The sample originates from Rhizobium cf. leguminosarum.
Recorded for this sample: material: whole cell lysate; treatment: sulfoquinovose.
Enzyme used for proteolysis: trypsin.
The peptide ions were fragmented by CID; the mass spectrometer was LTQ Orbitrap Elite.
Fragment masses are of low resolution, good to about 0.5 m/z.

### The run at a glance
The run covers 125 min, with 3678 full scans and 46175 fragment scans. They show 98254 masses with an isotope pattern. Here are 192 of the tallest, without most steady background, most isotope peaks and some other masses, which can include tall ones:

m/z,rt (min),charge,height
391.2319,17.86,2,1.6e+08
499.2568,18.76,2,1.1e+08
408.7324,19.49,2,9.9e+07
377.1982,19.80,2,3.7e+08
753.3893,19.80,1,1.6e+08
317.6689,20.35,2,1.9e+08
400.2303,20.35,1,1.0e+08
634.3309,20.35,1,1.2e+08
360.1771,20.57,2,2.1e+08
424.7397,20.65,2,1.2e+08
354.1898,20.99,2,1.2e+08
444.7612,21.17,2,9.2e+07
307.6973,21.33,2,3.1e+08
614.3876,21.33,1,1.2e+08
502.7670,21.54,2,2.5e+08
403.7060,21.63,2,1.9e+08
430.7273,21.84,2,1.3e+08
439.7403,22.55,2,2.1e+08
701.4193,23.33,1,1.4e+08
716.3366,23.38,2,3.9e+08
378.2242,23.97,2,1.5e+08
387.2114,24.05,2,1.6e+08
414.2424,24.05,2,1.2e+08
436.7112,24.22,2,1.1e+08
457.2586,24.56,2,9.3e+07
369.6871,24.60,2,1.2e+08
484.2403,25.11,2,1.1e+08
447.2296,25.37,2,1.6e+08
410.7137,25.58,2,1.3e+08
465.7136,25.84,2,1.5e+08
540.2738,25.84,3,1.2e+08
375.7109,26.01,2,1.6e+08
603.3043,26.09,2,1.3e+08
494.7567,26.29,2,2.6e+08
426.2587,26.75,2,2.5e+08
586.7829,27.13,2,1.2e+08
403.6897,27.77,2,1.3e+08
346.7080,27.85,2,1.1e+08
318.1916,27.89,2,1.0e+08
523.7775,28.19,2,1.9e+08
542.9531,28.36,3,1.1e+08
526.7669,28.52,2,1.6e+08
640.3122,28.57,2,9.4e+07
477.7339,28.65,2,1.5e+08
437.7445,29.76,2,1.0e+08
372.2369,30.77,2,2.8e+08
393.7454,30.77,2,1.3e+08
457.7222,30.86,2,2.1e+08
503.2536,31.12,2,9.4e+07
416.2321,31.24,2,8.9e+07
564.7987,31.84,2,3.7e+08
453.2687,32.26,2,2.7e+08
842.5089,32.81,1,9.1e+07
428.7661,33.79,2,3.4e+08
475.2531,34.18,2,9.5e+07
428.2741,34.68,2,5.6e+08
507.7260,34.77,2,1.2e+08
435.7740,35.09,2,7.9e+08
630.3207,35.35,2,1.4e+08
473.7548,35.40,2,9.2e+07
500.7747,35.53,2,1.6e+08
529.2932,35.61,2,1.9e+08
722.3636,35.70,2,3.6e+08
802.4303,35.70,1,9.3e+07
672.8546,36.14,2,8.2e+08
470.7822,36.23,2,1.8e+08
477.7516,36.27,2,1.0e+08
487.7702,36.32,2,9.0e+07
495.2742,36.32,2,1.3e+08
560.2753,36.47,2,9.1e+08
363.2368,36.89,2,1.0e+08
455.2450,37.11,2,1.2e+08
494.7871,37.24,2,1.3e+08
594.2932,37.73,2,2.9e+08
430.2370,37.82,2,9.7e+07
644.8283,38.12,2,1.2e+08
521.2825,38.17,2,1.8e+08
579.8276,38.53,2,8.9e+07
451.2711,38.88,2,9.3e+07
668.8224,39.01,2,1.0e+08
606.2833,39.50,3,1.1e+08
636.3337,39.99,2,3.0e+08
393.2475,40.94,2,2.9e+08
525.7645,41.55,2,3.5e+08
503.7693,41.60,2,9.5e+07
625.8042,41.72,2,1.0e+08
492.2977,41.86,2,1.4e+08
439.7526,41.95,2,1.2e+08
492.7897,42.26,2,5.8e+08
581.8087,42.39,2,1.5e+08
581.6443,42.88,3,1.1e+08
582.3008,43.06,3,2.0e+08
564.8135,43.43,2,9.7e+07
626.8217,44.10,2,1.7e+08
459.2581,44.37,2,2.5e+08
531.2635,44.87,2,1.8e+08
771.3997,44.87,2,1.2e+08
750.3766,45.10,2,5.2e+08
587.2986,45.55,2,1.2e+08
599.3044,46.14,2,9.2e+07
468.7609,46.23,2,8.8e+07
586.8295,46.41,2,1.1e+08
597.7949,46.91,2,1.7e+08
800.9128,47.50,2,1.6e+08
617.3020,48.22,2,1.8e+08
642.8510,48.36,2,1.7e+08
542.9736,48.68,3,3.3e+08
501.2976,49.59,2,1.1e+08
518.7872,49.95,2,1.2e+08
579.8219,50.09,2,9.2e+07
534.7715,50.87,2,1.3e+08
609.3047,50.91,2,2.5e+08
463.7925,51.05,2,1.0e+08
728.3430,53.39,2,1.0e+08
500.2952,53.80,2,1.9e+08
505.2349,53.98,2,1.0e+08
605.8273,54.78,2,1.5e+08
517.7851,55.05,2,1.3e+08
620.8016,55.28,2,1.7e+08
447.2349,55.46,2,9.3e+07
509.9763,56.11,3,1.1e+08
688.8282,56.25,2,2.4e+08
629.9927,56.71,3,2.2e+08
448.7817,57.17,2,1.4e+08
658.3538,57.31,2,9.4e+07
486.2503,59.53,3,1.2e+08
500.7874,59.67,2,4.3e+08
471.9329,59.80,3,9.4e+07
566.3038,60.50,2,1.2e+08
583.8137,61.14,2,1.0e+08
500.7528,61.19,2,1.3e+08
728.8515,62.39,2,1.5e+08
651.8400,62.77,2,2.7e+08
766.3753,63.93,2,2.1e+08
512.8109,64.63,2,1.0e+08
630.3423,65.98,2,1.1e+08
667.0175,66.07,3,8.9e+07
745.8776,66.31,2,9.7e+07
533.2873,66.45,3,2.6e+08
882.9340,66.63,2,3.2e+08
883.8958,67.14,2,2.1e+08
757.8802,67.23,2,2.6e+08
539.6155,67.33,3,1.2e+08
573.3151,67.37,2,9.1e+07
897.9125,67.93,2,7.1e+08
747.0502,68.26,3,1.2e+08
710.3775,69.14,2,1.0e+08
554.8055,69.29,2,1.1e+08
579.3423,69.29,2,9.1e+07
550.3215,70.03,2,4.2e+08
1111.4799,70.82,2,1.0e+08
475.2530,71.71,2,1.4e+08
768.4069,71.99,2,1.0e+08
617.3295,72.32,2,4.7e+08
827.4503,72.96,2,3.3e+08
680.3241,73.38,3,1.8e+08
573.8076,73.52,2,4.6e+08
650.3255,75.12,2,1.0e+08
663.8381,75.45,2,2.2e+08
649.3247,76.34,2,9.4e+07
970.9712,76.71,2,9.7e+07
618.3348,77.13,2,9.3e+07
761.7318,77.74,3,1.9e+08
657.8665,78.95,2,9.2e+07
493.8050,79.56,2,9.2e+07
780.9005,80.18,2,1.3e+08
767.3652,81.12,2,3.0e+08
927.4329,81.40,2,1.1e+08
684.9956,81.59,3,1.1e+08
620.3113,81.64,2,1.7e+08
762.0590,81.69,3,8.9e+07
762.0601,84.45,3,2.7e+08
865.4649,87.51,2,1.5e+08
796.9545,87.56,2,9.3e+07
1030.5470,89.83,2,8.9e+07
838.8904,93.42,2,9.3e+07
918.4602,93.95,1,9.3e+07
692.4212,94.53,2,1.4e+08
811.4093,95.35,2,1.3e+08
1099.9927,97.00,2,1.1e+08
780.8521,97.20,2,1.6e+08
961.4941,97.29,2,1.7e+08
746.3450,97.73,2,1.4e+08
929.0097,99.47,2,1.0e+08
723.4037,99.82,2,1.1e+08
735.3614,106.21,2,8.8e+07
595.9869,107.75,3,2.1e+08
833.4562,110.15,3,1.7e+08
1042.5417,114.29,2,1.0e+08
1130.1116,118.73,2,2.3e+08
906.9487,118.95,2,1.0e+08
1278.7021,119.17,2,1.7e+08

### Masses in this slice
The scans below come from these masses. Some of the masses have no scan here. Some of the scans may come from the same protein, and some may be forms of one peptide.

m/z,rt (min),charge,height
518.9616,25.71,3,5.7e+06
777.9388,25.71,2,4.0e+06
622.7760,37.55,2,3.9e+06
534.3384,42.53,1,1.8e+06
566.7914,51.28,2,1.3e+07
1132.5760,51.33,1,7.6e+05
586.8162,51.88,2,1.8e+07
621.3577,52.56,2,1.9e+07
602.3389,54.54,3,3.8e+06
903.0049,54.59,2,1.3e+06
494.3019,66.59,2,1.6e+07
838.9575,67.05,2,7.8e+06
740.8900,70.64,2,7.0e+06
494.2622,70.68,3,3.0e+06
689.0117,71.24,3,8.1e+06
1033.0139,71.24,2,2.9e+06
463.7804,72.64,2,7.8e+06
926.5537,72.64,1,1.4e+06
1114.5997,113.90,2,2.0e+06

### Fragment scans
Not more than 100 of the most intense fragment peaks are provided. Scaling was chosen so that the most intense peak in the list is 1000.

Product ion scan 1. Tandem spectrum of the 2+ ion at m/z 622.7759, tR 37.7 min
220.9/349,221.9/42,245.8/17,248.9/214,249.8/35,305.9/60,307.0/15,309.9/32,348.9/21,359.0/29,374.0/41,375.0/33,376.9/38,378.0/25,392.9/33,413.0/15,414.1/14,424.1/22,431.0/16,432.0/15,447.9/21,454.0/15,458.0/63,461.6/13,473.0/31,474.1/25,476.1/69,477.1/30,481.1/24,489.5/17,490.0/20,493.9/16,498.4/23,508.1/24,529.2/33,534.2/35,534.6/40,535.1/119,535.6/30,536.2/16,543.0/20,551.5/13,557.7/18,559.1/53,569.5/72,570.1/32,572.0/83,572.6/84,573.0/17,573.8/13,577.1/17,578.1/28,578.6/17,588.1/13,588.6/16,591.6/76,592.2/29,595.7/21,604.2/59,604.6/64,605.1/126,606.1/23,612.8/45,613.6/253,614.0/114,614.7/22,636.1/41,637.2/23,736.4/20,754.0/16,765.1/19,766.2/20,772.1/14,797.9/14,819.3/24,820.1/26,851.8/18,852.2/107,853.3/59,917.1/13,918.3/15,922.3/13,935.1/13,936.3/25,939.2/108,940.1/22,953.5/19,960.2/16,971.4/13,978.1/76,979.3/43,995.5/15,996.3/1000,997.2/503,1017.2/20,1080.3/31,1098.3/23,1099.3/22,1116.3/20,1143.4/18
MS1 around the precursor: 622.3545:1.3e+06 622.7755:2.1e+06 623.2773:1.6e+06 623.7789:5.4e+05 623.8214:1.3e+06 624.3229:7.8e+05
Ranking:
#1 TFGSSEYYYK - 99%
From: non-specific protein-tyrosine kinase (HLI17_26515, A0A7Y2W7U8, Rhizobium laguerreae)
Marked peaks: 473.0 -> y3+ | 636.1 -> y4+ | 852.2 -> y6+ | 939.2 -> y7+ | 996.3 -> y8+ | 572.6 -> y9++ | 248.9 -> b2+ | 392.9 -> b4+ | 1098.3 -> b9+ | 1080.3 -> b9-H2O+ | 220.9 -> a2+ | 613.6 -> p-H2O++ | 853.3 -> y6+ isotope | 940.1 -> y7+ isotope | 997.2 -> y8+ isotope

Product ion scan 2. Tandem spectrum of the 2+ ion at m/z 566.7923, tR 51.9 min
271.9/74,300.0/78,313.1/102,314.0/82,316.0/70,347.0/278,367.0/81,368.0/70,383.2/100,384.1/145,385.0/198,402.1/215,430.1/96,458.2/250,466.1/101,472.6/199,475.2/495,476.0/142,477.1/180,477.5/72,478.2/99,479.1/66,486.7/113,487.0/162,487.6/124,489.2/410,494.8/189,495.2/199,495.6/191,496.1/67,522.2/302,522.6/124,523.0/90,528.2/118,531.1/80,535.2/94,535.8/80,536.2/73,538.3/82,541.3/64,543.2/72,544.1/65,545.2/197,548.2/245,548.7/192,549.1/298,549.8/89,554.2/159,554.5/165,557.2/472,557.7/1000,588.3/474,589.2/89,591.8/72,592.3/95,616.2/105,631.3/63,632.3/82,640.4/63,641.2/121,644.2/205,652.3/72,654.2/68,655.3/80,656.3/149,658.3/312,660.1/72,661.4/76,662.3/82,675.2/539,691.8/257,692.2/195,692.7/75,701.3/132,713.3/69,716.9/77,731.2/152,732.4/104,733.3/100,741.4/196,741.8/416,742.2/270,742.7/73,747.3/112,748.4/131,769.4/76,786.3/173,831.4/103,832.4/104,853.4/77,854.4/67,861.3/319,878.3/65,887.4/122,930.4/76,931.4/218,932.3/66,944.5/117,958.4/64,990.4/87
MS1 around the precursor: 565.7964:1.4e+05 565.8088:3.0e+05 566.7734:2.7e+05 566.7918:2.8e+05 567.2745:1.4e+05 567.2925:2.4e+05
Ranking:
#1 GMDQLLQTAR - 99%
From: non-specific protein-tyrosine kinase (HLI17_26515, A0A7Y2W7U8, Rhizobium laguerreae)
Marked peaks: 347.0 -> y3+ | 475.2 -> y4+ | 588.3 -> y5+ | 701.3 -> y6+ | 944.5 -> y8+ | 538.3 -> y9++ | 545.2 -> b5+ | 658.3 -> b6+ | 786.3 -> b7+ | 887.4 -> b8+ | 958.4 -> b9+ | 458.2 -> y4-NH3+ | 640.4 -> b6-H2O+ | 641.2 -> b6-NH3+ | 769.4 -> b7-NH3+ | 930.4 -> a9+ | 557.7 -> p-H2O++ | 476.0 -> y4+ isotope | 589.2 -> y5+ isotope

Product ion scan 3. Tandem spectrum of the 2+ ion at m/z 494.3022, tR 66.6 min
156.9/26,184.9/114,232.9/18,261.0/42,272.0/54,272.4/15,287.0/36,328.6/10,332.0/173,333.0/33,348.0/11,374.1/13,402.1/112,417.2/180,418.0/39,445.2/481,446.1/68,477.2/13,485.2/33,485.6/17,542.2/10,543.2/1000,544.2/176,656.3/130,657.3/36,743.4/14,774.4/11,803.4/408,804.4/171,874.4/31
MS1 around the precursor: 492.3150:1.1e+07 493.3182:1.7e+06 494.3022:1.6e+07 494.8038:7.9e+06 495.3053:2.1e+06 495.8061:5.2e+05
Ranking:
#1 LAFLPTVAR - 99%
From: non-specific protein-tyrosine kinase (HLI17_26515, A0A7Y2W7U8, Rhizobium laguerreae)
Marked peaks: 543.2 -> y5+ | 272.0 -> y5++ | 656.3 -> y6+ | 803.4 -> y7+ | 402.1 -> y7++ | 874.4 -> y8+ | 184.9 -> b2+ | 332.0 -> b3+ | 445.2 -> b4+ | 542.2 -> b5+ | 417.2 -> a4+ | 485.2 -> p-H2O++ | 446.1 -> b4+ isotope | 544.2 -> y5+ isotope | 657.3 -> y6+ isotope | 804.4 -> y7+ isotope

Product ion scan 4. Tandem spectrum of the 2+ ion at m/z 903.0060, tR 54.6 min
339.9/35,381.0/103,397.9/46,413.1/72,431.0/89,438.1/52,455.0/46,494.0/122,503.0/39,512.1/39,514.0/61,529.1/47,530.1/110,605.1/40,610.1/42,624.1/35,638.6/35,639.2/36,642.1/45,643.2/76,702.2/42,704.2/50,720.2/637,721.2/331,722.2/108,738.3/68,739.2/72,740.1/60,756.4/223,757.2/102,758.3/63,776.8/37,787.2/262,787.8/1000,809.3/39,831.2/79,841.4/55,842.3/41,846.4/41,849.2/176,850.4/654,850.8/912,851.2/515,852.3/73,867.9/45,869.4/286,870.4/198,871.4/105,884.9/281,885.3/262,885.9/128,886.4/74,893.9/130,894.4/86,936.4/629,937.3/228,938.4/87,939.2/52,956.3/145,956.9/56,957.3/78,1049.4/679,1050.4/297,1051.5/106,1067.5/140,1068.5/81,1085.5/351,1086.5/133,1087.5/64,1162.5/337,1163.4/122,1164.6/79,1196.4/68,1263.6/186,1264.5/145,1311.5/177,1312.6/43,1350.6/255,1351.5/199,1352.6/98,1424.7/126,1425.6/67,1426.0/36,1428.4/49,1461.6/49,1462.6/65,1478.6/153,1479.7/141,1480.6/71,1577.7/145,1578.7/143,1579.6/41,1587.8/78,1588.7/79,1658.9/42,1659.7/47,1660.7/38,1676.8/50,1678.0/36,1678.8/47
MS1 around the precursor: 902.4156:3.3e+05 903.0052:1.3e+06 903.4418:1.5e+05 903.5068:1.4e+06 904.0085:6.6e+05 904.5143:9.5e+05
Ranking:
#1 KVVQSTLLSEPELYAK - 99%
From: non-specific protein-tyrosine kinase (HLI17_26515, A0A7Y2W7U8, Rhizobium laguerreae)
Marked peaks: 381.0 -> y3+ | 494.0 -> y4+ | 720.2 -> y6+ | 849.2 -> y7+ | 936.4 -> y8+ | 1049.4 -> y9+ | 1162.5 -> y10+ | 1263.6 -> y11+ | 1350.6 -> y12+ | 1478.6 -> y13+ | 1577.7 -> y14+ | 1676.8 -> y15+ | 643.2 -> b6+ | 756.4 -> b7+ | 869.4 -> b8+ | 956.3 -> b9+ | 1085.5 -> b10+ | 1311.5 -> b12+ | 1424.7 -> b13+ | 1587.8 -> b14+ | 605.1 -> y5-H2O+ | 702.2 -> y6-H2O+ | 831.2 -> y7-H2O+ | 1461.6 -> y13-NH3+ | 1659.7 -> y15-NH3+ | 438.1 -> b4-NH3+ | 738.3 -> b7-H2O+ | 739.2 -> b7-NH3+ | 1067.5 -> b10-H2O+ | 841.4 -> a8+ | 893.9 -> p-H2O++ | 721.2 -> y6+ isotope | 757.2 -> b7+ isotope | 870.4 -> b8+ isotope | 937.3 -> y8+ isotope | 1050.4 -> y9+ isotope | 1086.5 -> b10+ isotope | 1163.4 -> y10+ isotope | 1264.5 -> y11+ isotope | 1312.6 -> b12+ isotope | 1351.5 -> y12+ isotope | 1425.6 -> b13+ isotope | 1479.7 -> y13+ isotope | 1578.7 -> y14+ isotope | 1588.7 -> b14+ isotope | 1660.7 -> y15-NH3+ isotope

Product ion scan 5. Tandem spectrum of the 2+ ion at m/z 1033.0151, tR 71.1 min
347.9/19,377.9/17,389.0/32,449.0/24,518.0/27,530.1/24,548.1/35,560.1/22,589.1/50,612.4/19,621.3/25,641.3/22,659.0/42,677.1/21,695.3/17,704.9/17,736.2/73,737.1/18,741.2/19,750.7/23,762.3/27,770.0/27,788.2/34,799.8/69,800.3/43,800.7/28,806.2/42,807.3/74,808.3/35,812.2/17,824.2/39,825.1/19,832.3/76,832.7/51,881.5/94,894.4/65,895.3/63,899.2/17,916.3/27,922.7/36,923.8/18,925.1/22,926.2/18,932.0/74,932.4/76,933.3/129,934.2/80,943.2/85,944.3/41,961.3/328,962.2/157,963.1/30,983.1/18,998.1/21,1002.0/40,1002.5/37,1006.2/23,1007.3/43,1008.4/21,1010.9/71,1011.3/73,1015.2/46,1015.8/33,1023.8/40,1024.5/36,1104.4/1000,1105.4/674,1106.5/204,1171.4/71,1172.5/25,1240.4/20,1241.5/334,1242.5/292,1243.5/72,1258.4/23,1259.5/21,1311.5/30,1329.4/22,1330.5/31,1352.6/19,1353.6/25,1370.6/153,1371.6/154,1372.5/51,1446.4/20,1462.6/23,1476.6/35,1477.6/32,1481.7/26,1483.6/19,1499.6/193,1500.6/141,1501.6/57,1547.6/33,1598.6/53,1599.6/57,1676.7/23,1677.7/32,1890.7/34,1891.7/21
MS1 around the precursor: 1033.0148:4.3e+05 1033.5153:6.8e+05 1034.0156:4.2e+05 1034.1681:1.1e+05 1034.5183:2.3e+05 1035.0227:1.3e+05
Ranking:
#1 TTTYVEEHPLSAFAETLR - 99%
From: non-specific protein-tyrosine kinase (HLI17_26515, A0A7Y2W7U8, Rhizobium laguerreae)
Marked peaks: 389.0 -> y3+ | 518.0 -> y4+ | 589.1 -> y5+ | 736.2 -> y6+ | 807.3 -> y7+ | 894.4 -> y8+ | 1104.4 -> y10+ | 1241.5 -> y11+ | 1370.6 -> y12+ | 1499.6 -> y13+ | 799.8 -> y14++ | 881.5 -> y15++ | 932.0 -> y16++ | 695.3 -> b6+ | 824.2 -> b7+ | 961.3 -> b8+ | 1171.4 -> b10+ | 1258.4 -> b11+ | 1329.4 -> b12+ | 1476.6 -> b13+ | 1547.6 -> b14+ | 1676.7 -> b15+ | 1890.7 -> b17+ | 1352.6 -> y12-H2O+ | 449.0 -> b4-H2O+ | 548.1 -> b5-H2O+ | 677.1 -> b6-H2O+ | 806.2 -> b7-H2O+ | 943.2 -> b8-H2O+ | 1311.5 -> b12-H2O+ | 933.3 -> a8+ | 737.1 -> y6+ isotope | 808.3 -> y7+ isotope | 825.1 -> b7+ isotope | 962.2 -> b8+ isotope | 1105.4 -> y10+ isotope | 1172.5 -> b10+ isotope | 1242.5 -> y11+ isotope | 1259.5 -> b11+ isotope | 1371.6 -> y12+ isotope | 1477.6 -> b13+ isotope | 1500.6 -> y13+ isotope | 1891.7 -> b17+ isotope

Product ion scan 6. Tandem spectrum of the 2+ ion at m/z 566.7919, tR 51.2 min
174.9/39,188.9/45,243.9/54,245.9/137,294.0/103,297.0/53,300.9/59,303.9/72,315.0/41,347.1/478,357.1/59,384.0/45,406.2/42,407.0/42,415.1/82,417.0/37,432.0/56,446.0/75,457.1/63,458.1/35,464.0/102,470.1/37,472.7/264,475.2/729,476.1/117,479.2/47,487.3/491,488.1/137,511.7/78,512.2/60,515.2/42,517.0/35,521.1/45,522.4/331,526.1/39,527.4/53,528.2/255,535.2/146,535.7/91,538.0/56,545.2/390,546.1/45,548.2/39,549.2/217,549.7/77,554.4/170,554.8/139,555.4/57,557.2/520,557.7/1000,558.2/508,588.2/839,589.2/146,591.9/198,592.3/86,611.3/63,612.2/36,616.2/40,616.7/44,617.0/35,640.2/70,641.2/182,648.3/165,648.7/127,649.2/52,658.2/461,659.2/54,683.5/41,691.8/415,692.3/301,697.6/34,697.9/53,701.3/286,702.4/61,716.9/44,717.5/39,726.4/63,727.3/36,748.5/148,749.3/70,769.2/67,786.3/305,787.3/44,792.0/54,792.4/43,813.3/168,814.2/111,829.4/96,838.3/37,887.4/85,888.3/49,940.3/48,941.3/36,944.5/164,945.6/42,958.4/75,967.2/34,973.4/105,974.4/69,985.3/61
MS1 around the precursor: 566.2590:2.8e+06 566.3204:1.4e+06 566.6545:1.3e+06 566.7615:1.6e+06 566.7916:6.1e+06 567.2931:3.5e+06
The same precursor as scan 2. The peaks in common include that scan's b7+, b8+, b9+, y3+, y4+, y5+, y6+ and y8+.
Ranking:
#1 GMDQLLQTAR - 99%
From: non-specific protein-tyrosine kinase (HLI17_26515, A0A7Y2W7U8, Rhizobium laguerreae)
Marked peaks: 245.9 -> y2+ | 347.1 -> y3+ | 475.2 -> y4+ | 588.2 -> y5+ | 701.3 -> y6+ | 829.4 -> y7+ | 944.5 -> y8+ | 472.7 -> y8++ | 188.9 -> b2+ | 303.9 -> b3+ | 432.0 -> b4+ | 545.2 -> b5+ | 658.2 -> b6+ | 786.3 -> b7+ | 887.4 -> b8+ | 958.4 -> b9+ | 457.1 -> y4-H2O+ | 528.2 -> b5-NH3+ | 640.2 -> b6-H2O+ | 641.2 -> b6-NH3+ | 769.2 -> b7-NH3+ | 940.3 -> b9-H2O+ | 415.1 -> y7++ or b4-NH3+ | 557.7 -> p-H2O++ | 476.1 -> y4+ isotope | 546.1 -> b5+ isotope | 589.2 -> y5+ isotope | 659.2 -> b6+ isotope | 702.4 -> y6+ isotope | 787.3 -> b7+ isotope | 888.3 -> b8+ isotope | 945.6 -> y8+ isotope

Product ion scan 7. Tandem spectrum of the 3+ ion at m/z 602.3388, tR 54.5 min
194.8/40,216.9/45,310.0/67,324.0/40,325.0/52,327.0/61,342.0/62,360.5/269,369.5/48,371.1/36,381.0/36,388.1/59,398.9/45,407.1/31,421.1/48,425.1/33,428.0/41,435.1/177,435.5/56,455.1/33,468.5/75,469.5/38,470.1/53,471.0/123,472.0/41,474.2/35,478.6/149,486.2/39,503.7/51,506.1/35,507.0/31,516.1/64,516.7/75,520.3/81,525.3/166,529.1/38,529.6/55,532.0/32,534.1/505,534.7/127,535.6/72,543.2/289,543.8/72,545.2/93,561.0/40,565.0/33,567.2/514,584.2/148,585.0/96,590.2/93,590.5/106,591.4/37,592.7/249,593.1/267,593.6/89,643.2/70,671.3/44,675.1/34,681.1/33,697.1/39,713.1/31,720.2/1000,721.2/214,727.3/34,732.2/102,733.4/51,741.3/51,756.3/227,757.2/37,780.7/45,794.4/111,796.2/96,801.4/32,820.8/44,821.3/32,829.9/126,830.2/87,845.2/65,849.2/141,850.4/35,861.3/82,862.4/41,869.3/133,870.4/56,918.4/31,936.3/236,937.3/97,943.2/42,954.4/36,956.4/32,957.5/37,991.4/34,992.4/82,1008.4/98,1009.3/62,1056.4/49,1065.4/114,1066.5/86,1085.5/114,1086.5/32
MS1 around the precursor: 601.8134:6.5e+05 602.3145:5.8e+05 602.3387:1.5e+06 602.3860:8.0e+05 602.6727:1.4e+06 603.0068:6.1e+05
The same neutral mass as scan 4, at another charge and at about the same time. Recurring here: scan 4's b7+, b8+, b9+, b10+, y3+, y6+, y7+ and y8+.
Ranking:
#1 KVVQSTLLSEPELYAK - 99%
From: non-specific protein-tyrosine kinase (HLI17_26515, A0A7Y2W7U8, Rhizobium laguerreae)
Marked peaks: 381.0 -> y3+ | 720.2 -> y6+ | 360.5 -> y6++ | 849.2 -> y7+ | 936.3 -> y8+ | 525.3 -> y9++ | 327.0 -> b3+ | 455.1 -> b4+ | 643.2 -> b6+ | 756.3 -> b7+ | 869.3 -> b8+ | 435.1 -> b8++ | 956.4 -> b9+ | 478.6 -> b9++ | 1085.5 -> b10+ | 543.2 -> b10++ | 794.4 -> b14++ | 310.0 -> b3-NH3+ | 534.1 -> b10-H2O++ | 829.9 -> b15++ or y15-H2O++ | 721.2 -> y6+ isotope | 757.2 -> b7+ isotope | 850.4 -> y7+ isotope | 870.4 -> b8+ isotope | 937.3 -> y8+ isotope | 1086.5 -> b10+ isotope

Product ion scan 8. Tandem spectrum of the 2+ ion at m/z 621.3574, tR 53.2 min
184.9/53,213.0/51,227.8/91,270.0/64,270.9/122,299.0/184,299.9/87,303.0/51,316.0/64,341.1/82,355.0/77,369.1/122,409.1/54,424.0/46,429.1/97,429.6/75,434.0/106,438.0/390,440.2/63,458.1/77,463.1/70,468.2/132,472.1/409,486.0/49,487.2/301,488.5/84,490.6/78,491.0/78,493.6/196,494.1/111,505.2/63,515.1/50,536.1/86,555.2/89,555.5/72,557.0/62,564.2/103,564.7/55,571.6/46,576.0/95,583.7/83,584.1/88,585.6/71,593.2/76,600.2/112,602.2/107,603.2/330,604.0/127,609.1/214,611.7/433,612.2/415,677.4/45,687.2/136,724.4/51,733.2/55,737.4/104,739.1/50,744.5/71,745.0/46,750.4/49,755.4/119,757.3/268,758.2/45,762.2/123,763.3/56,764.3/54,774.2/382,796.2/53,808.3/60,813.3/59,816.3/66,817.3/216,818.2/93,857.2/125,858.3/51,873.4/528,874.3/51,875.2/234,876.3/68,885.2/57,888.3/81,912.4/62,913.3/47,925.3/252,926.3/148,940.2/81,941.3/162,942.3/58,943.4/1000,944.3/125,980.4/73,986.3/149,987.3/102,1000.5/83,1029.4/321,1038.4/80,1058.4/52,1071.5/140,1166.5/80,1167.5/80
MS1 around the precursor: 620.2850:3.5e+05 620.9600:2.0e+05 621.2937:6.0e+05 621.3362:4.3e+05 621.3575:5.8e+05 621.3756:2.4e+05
Ranking:
#1 VIGVVSSLPGEGK - 99%
From: non-specific protein-tyrosine kinase (HLI17_26515, A0A7Y2W7U8, Rhizobium laguerreae)
Marked peaks: 487.2 -> y5+ | 600.2 -> y6+ | 687.2 -> y7+ | 774.2 -> y8+ | 873.4 -> y9+ | 1029.4 -> y11+ | 515.1 -> y11++ | 213.0 -> b2+ | 270.0 -> b3+ | 369.1 -> b4+ | 468.2 -> b5+ | 555.2 -> b6+ | 755.4 -> b8+ | 1038.4 -> b11+ | 316.0 -> y3-NH3+ | 757.3 -> y8-NH3+ | 737.4 -> b8-H2O+ | 341.1 -> a4+ | 440.2 -> a5+ | 612.2 -> p-H2O++ | 758.2 -> y8-NH3+ isotope | 874.3 -> y9+ isotope

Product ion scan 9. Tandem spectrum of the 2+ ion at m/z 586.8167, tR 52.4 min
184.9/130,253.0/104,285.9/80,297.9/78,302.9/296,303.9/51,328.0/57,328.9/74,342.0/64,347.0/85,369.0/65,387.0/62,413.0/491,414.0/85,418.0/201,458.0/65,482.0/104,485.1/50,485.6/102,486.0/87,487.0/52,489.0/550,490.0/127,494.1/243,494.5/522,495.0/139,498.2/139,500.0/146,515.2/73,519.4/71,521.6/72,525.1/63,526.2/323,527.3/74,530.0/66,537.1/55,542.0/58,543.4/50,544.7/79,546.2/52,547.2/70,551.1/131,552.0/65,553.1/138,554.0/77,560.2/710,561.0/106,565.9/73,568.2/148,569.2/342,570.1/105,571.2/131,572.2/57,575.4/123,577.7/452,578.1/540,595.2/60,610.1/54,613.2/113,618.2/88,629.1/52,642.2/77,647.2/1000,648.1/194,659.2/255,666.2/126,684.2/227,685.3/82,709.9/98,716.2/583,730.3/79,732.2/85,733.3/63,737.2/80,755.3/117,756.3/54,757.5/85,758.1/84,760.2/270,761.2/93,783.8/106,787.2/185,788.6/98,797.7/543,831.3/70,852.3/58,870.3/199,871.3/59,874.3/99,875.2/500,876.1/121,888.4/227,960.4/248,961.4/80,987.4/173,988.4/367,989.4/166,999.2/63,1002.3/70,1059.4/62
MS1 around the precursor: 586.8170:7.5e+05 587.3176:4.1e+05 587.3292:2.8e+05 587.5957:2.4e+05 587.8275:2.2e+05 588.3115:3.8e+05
Ranking:
#1 IAIDLSAADQR - 99%
From: non-specific protein-tyrosine kinase (HLI17_26515, A0A7Y2W7U8, Rhizobium laguerreae)
Marked peaks: 302.9 -> y2+ | 418.0 -> y3+ | 489.0 -> y4+ | 560.2 -> y5+ | 647.2 -> y6+ | 760.2 -> y7+ | 875.2 -> y8+ | 988.4 -> y9+ | 494.5 -> y9++ | 1059.4 -> y10+ | 184.9 -> b2+ | 413.0 -> b4+ | 526.2 -> b5+ | 613.2 -> b6+ | 684.2 -> b7+ | 755.3 -> b8+ | 870.3 -> b9+ | 285.9 -> y2-NH3+ | 542.0 -> y5-H2O+ | 629.1 -> y6-H2O+ | 595.2 -> b6-H2O+ | 666.2 -> b7-H2O+ | 737.2 -> b8-H2O+ | 852.3 -> b9-H2O+ | 498.2 -> a5+ | 578.1 -> p-H2O++ | 414.0 -> b4+ isotope | 490.0 -> y4+ isotope | 527.3 -> b5+ isotope | 561.0 -> y5+ isotope | 648.1 -> y6+ isotope | 685.3 -> b7+ isotope | 756.3 -> b8+ isotope | 761.2 -> y7+ isotope | 871.3 -> b9+ isotope | 876.1 -> y8+ isotope | 989.4 -> y9+ isotope

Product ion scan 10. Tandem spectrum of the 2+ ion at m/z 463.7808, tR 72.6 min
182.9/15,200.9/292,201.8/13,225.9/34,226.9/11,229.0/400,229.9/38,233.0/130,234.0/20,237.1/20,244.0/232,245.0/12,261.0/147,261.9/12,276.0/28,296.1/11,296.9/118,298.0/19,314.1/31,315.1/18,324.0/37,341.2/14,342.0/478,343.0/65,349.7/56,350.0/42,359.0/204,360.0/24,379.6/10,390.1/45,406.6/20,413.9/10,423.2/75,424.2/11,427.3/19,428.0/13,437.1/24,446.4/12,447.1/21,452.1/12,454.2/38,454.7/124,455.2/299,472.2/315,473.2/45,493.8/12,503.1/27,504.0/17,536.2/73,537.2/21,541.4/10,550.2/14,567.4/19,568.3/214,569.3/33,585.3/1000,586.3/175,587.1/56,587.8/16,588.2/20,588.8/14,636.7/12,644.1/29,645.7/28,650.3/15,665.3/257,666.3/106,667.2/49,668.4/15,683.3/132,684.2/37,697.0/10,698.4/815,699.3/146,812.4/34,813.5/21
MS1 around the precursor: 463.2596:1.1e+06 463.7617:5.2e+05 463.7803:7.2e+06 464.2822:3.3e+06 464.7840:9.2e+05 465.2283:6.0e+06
Ranking:
#1 DLILLDPK - 99%
From: non-specific protein-tyrosine kinase (HLI17_26515, A0A7Y2W7U8, Rhizobium laguerreae)
Marked peaks: 244.0 -> y2+ | 359.0 -> y3+ | 472.2 -> y4+ | 585.3 -> y5+ | 698.4 -> y6+ | 349.7 -> y6++ | 229.0 -> b2+ | 342.0 -> b3+ | 568.3 -> b5+ | 683.3 -> b6+ | 454.2 -> y4-H2O+ | 324.0 -> b3-H2O+ | 437.1 -> b4-H2O+ | 665.3 -> b6-H2O+ | 200.9 -> a2+ | 314.1 -> a3+ | 454.7 -> p-H2O++ | 360.0 -> y3+ isotope | 473.2 -> y4+ isotope | 569.3 -> b5+ isotope | 586.3 -> y5+ isotope | 666.3 -> b6-H2O+ isotope | 684.2 -> b6+ isotope | 699.3 -> y6+ isotope

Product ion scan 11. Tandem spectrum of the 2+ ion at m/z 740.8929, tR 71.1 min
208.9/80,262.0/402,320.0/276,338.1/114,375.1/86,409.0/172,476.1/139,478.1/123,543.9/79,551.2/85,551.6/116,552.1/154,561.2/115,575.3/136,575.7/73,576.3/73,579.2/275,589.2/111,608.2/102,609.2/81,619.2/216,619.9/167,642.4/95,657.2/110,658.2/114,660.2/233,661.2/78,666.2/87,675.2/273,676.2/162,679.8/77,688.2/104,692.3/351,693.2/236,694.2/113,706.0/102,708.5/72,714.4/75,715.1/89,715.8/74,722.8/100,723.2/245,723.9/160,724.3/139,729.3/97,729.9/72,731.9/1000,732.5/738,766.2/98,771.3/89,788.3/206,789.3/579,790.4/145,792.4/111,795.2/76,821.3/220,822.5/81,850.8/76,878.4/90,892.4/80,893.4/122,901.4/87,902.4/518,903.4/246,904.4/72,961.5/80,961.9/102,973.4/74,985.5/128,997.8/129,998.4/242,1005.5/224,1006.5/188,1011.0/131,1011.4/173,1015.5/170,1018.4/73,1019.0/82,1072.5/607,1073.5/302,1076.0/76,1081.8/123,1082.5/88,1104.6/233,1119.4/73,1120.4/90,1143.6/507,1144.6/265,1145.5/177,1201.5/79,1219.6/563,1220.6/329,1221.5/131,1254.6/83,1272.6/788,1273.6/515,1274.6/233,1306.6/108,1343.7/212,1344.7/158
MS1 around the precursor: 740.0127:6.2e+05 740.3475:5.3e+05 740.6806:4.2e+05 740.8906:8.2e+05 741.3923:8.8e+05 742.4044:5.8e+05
Ranking:
#1 HAEAGLLEAIVDSR - 99%
From: non-specific protein-tyrosine kinase (HLI17_26515, A0A7Y2W7U8, Rhizobium laguerreae)
Marked peaks: 262.0 -> y2+ | 476.1 -> y4+ | 589.2 -> y5+ | 660.2 -> y6+ | 789.3 -> y7+ | 902.4 -> y8+ | 1015.5 -> y9+ | 1072.5 -> y10+ | 1143.6 -> y11+ | 1272.6 -> y12+ | 1343.7 -> y13+ | 208.9 -> b2+ | 338.1 -> b3+ | 409.0 -> b4+ | 579.2 -> b6+ | 692.3 -> b7+ | 821.3 -> b8+ | 892.4 -> b9+ | 1005.5 -> b10+ | 1104.6 -> b11+ | 1219.6 -> b12+ | 1306.6 -> b13+ | 998.4 -> y9-NH3+ | 1254.6 -> y12-H2O+ | 320.0 -> b3-H2O+ | 561.2 -> b6-H2O+ | 1201.5 -> b12-H2O+ | 551.2 -> a6+ | 731.9 -> p-H2O++ | 661.2 -> y6+ isotope | 790.4 -> y7+ isotope | 822.5 -> b8+ isotope | 903.4 -> y8+ isotope | 1073.5 -> y10+ isotope | 1144.6 -> y11+ isotope | 1220.6 -> b12+ isotope | 1273.6 -> y12+ isotope | 1344.7 -> y13+ isotope

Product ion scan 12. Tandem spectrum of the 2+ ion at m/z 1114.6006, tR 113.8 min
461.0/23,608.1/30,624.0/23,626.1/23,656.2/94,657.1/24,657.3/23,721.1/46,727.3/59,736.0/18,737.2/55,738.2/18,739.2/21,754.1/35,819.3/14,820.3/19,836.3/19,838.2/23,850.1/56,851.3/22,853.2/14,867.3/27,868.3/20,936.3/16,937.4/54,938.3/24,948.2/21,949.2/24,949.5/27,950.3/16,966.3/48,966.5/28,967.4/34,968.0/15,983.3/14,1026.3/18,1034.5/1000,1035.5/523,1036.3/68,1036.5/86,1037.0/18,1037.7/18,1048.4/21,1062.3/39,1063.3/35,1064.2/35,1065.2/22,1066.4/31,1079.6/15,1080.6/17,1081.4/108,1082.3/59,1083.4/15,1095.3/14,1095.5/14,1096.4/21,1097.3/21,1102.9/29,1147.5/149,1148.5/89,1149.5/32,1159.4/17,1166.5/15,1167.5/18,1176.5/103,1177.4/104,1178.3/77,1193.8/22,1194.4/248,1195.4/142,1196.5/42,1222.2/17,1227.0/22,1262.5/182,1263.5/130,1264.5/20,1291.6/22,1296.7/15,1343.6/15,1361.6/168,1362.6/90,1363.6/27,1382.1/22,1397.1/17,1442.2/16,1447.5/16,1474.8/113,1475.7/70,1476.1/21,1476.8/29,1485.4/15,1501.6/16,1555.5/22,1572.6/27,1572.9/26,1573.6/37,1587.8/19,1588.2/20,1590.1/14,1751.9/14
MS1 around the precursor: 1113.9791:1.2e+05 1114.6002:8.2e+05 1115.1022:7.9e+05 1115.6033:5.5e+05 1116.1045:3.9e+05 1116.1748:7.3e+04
Ranking:
#1 QSFDYIIVDLPPLAPVVDAR - 90%
From: non-specific protein-tyrosine kinase (HLI17_26515, A0A7Y2W7U8, Rhizobium laguerreae)
Marked peaks: 656.2 -> y6+ | 727.3 -> y7+ | 937.4 -> y9+ | 1034.5 -> y10+ | 1147.5 -> y11+ | 1262.5 -> y12+ | 1361.6 -> y13+ | 1474.8 -> y14+ | 754.1 -> b6+ | 867.3 -> b7+ | 966.3 -> b8+ | 1081.4 -> b9+ | 1194.4 -> b10+ | 1291.6 -> b11+ | 1501.6 -> b13+ | 1572.6 -> b14+ | 461.0 -> b4-NH3+ | 624.0 -> b5-NH3+ | 737.2 -> b6-NH3+ | 850.1 -> b7-NH3+ | 949.2 -> b8-NH3+ | 1176.5 -> b10-H2O+ | 1177.4 -> b10-NH3+ | 657.1 -> y6+ isotope | 738.2 -> b6-NH3+ isotope | 851.3 -> b7-NH3+ isotope | 1035.5 -> y10+ isotope | 1082.3 -> b9+ isotope | 1148.5 -> y11+ isotope | 1178.3 -> b10-NH3+ isotope | 1195.4 -> b10+ isotope | 1263.5 -> y12+ isotope | 1362.6 -> y13+ isotope | 1475.7 -> y14+ isotope

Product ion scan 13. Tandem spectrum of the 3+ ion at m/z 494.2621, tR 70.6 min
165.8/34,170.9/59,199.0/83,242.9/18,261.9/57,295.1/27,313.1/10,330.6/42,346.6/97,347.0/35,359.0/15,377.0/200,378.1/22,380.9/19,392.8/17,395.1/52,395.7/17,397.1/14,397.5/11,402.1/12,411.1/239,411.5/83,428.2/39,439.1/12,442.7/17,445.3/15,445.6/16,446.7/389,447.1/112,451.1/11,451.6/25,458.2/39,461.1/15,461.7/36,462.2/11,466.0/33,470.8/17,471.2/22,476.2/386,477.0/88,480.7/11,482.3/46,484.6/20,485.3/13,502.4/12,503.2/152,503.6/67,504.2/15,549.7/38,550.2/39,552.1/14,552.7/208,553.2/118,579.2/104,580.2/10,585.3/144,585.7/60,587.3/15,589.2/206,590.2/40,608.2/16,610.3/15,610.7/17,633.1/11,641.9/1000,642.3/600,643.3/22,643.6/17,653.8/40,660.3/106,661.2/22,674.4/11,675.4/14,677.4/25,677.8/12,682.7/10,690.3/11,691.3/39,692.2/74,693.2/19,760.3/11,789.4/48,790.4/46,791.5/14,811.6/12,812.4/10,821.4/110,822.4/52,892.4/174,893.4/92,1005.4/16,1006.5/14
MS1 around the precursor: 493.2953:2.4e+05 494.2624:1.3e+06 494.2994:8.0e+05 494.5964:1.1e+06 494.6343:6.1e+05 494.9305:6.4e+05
Same neutral mass as scan 11, in a different charge state. Shared peaks include scan 11's b6+, b7+, b8+, b9+, y4+, y5+, y6+ and y7+.
Ranking:
#1 HAEAGLLEAIVDSR - 99%
From: non-specific protein-tyrosine kinase (HLI17_26515, A0A7Y2W7U8, Rhizobium laguerreae)
Marked peaks: 377.0 -> y3+ | 476.2 -> y4+ | 589.2 -> y5+ | 295.1 -> y5++ | 660.3 -> y6+ | 330.6 -> y6++ | 789.4 -> y7+ | 395.1 -> y7++ | 466.0 -> b5+ | 579.2 -> b6+ | 692.2 -> b7+ | 346.6 -> b7++ | 821.4 -> b8+ | 411.1 -> b8++ | 892.4 -> b9+ | 446.7 -> b9++ | 503.2 -> b10++ | 552.7 -> b11++ | 653.8 -> b13++ | 458.2 -> y4-H2O+ | 642.3 -> y6-H2O+ | 378.1 -> y3+ isotope | 477.0 -> y4+ isotope | 580.2 -> b6+ isotope | 590.2 -> y5+ isotope | 661.2 -> y6+ isotope | 693.2 -> b7+ isotope | 822.4 -> b8+ isotope | 893.4 -> b9+ isotope

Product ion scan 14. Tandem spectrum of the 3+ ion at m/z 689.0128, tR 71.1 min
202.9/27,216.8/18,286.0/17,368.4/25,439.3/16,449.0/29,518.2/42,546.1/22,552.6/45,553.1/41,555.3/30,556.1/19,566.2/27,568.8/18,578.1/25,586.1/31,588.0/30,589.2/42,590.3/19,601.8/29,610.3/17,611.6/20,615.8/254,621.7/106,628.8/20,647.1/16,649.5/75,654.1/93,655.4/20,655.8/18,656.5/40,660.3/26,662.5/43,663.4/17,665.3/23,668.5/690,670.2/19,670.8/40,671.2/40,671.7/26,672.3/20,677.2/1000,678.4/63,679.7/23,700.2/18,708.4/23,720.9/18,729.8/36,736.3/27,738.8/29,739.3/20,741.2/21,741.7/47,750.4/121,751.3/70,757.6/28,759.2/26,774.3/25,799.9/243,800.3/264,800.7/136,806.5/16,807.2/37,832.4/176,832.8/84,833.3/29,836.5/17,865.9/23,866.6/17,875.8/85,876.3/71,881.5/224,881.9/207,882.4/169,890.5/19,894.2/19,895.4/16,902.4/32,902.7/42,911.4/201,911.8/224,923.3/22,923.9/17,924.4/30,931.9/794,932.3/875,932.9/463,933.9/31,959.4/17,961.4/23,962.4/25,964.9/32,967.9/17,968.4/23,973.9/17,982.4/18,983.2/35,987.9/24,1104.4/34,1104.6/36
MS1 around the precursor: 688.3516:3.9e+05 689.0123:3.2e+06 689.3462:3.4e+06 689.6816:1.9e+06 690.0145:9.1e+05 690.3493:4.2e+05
The same neutral mass as scan 5, in a different charge state and at about the same time. The peaks in common include that scan's b8+, y4+, y5+, y6+, y10+, y14++, y15++ and y16++.
Ranking:
#1 TTTYVEEHPLSAFAETLR - 99%
From: non-specific protein-tyrosine kinase (HLI17_26515, A0A7Y2W7U8, Rhizobium laguerreae)
Marked peaks: 518.2 -> y4+ | 589.2 -> y5+ | 736.3 -> y6+ | 1104.6 -> y10+ | 750.4 -> y13++ | 800.3 -> y14++ | 881.5 -> y15++ | 932.3 -> y16++ | 566.2 -> b5+ | 961.4 -> b8+ | 665.3 -> b12++ | 738.8 -> b13++ | 615.8 -> y16-H2O+++ | 621.7 -> y11++ or y16+++ | 677.2 -> b6-H2O+ or y12-H2O++ | 590.3 -> y5+ isotope

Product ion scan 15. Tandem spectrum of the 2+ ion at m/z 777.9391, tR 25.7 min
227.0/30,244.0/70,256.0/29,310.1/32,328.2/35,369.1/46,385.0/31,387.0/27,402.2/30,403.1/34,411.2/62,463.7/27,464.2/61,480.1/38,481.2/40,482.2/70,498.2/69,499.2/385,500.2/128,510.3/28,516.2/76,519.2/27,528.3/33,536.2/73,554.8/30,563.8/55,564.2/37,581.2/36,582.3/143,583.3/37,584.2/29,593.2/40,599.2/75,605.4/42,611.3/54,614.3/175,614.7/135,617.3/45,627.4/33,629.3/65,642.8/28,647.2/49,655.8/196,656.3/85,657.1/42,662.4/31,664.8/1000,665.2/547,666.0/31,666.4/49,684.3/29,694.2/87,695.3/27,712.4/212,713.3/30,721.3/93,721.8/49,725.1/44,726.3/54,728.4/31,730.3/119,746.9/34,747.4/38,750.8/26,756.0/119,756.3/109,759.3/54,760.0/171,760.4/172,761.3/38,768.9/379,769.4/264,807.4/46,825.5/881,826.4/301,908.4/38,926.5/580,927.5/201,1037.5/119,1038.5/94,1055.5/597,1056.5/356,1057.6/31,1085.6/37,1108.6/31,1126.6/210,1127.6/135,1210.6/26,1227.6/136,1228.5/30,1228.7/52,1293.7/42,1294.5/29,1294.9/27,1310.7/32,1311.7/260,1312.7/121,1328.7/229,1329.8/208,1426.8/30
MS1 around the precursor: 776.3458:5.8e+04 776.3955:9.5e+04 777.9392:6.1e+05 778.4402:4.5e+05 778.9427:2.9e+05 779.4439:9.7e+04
Ranking:
#1 IITTAETPTKPSAPK - 99%
From: non-specific protein-tyrosine kinase (HLI17_26515, A0A7Y2W7U8, Rhizobium laguerreae)
Marked peaks: 402.2 -> y4+ | 499.2 -> y5+ | 627.4 -> y6+ | 728.4 -> y7+ | 825.5 -> y8+ | 926.5 -> y9+ | 463.7 -> y9++ | 1055.5 -> y10+ | 528.3 -> y10++ | 1126.6 -> y11+ | 563.8 -> y11++ | 1227.6 -> y12+ | 614.3 -> y12++ | 1328.7 -> y13+ | 664.8 -> y13++ | 721.3 -> y14++ | 328.2 -> b3+ | 629.3 -> b6+ | 730.3 -> b7+ | 1311.7 -> b13+ | 481.2 -> y5-H2O+ | 807.4 -> y8-H2O+ | 908.4 -> y9-H2O+ | 1037.5 -> y10-H2O+ | 1108.6 -> y11-H2O+ | 1210.6 -> y12-NH3+ | 1310.7 -> y13-H2O+ | 655.8 -> y13-H2O++ | 411.2 -> b4-H2O+ | 611.3 -> b6-H2O+ | 712.4 -> b7-H2O+ | 1293.7 -> b13-H2O+ | 768.9 -> p-H2O++ | 500.2 -> y5+ isotope | 713.3 -> b7-H2O+ isotope | 826.4 -> y8+ isotope | 927.5 -> y9+ isotope | 1038.5 -> y10-H2O+ isotope | 1127.6 -> y11+ isotope | 1228.5 -> y12+ isotope | 1294.5 -> b13-H2O+ isotope | 1312.7 -> b13+ isotope | 1329.8 -> y13+ isotope

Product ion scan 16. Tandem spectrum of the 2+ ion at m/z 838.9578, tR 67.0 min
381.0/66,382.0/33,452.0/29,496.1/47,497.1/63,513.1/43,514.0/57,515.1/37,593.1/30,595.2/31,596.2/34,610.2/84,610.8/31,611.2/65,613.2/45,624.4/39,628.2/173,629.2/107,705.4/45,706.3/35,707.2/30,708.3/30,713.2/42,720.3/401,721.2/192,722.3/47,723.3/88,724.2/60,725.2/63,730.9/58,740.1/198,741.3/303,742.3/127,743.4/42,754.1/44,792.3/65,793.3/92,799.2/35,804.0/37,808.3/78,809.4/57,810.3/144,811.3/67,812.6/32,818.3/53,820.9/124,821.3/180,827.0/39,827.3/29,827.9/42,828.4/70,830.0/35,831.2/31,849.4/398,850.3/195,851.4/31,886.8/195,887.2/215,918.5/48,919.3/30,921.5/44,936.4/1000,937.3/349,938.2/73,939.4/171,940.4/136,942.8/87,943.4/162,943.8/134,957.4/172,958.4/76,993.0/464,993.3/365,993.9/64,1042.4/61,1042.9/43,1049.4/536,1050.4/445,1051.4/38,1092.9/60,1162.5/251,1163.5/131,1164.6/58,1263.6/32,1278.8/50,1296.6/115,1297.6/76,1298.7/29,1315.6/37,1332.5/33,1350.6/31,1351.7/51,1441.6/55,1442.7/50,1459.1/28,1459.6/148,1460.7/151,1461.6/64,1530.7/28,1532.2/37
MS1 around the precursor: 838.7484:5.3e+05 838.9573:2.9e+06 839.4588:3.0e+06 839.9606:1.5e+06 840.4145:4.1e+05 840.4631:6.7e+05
Against scan 7, the neutral mass is about 128.09 Da lighter. Shared peaks include scan 7's y3+, y6+, y7+ and y8+. Shifted by that mass: that scan's b7+ to 628.2 (b6+ here), b8+ to 741.3 (b7+ here), b9+ to 828.4 (b8+ here), b10+ to 957.4 (b9+ here).
Ranking:
#1 VVQSTLLSEPELYAK - 99%
From: non-specific protein-tyrosine kinase (HLI17_26515, A0A7Y2W7U8, Rhizobium laguerreae)
Marked peaks: 381.0 -> y3+ | 720.3 -> y6+ | 849.4 -> y7+ | 936.4 -> y8+ | 1049.4 -> y9+ | 1162.5 -> y10+ | 1350.6 -> y12+ | 740.1 -> y13++ | 628.2 -> b6+ | 741.3 -> b7+ | 828.4 -> b8+ | 957.4 -> b9+ | 1296.6 -> b12+ | 1459.6 -> b13+ | 1530.7 -> b14+ | 831.2 -> y7-H2O+ | 1332.5 -> y12-H2O+ | 1460.7 -> y13-H2O+ | 497.1 -> b5-H2O+ | 610.2 -> b6-H2O+ | 723.3 -> b7-H2O+ | 810.3 -> b8-H2O+ | 939.4 -> b9-H2O+ | 1441.6 -> b13-H2O+ | 721.2 -> y6+ isotope | 742.3 -> b7+ isotope | 850.3 -> y7+ isotope | 937.3 -> y8+ isotope | 958.4 -> b9+ isotope | 1050.4 -> y9+ isotope | 1163.5 -> y10+ isotope | 1297.6 -> b12+ isotope

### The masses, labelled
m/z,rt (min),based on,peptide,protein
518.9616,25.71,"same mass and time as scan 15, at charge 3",IITTAETPTKPSAPK,non-specific protein-tyrosine kinase (A0A7Y2W7U8)
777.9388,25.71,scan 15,IITTAETPTKPSAPK,non-specific protein-tyrosine kinase (A0A7Y2W7U8)
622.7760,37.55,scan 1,TFGSSEYYYK,non-specific protein-tyrosine kinase (A0A7Y2W7U8)
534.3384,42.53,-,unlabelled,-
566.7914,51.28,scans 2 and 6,GMDQLLQTAR,non-specific protein-tyrosine kinase (A0A7Y2W7U8)
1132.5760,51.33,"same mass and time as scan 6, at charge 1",GMDQLLQTAR,non-specific protein-tyrosine kinase (A0A7Y2W7U8)
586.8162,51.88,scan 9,IAIDLSAADQR,non-specific protein-tyrosine kinase (A0A7Y2W7U8)
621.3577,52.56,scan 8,VIGVVSSLPGEGK,non-specific protein-tyrosine kinase (A0A7Y2W7U8)
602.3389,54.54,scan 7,KVVQSTLLSEPELYAK,non-specific protein-tyrosine kinase (A0A7Y2W7U8)
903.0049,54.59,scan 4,KVVQSTLLSEPELYAK,non-specific protein-tyrosine kinase (A0A7Y2W7U8)
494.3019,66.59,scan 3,LAFLPTVAR,non-specific protein-tyrosine kinase (A0A7Y2W7U8)
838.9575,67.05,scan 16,VVQSTLLSEPELYAK,non-specific protein-tyrosine kinase (A0A7Y2W7U8)
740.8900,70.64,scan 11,HAEAGLLEAIVDSR,non-specific protein-tyrosine kinase (A0A7Y2W7U8)
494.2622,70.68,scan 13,HAEAGLLEAIVDSR,non-specific protein-tyrosine kinase (A0A7Y2W7U8)
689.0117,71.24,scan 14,TTTYVEEHPLSAFAETLR,non-specific protein-tyrosine kinase (A0A7Y2W7U8)
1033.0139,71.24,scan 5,TTTYVEEHPLSAFAETLR,non-specific protein-tyrosine kinase (A0A7Y2W7U8)
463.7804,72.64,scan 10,DLILLDPK,non-specific protein-tyrosine kinase (A0A7Y2W7U8)
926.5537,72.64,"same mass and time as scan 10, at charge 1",DLILLDPK,non-specific protein-tyrosine kinase (A0A7Y2W7U8)
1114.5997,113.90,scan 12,QSFDYIIVDLPPLAPVVDAR,non-specific protein-tyrosine kinase (A0A7Y2W7U8)

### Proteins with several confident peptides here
- Scans 1, 2, 3, 4, 5, 6, 7, 8, 9, 10, 11, 12, 13, 14, 15 and 16: 12 peptides of non-specific protein-tyrosine kinase (HLI17_26515, A0A7Y2W7U8, Rhizobium laguerreae). These scans cover residues 435-449, 524-541, 545-555, 558-570, 607-620, 624-631, 634-642, 656-685, 706-721 and 740-749 of its 758 residues.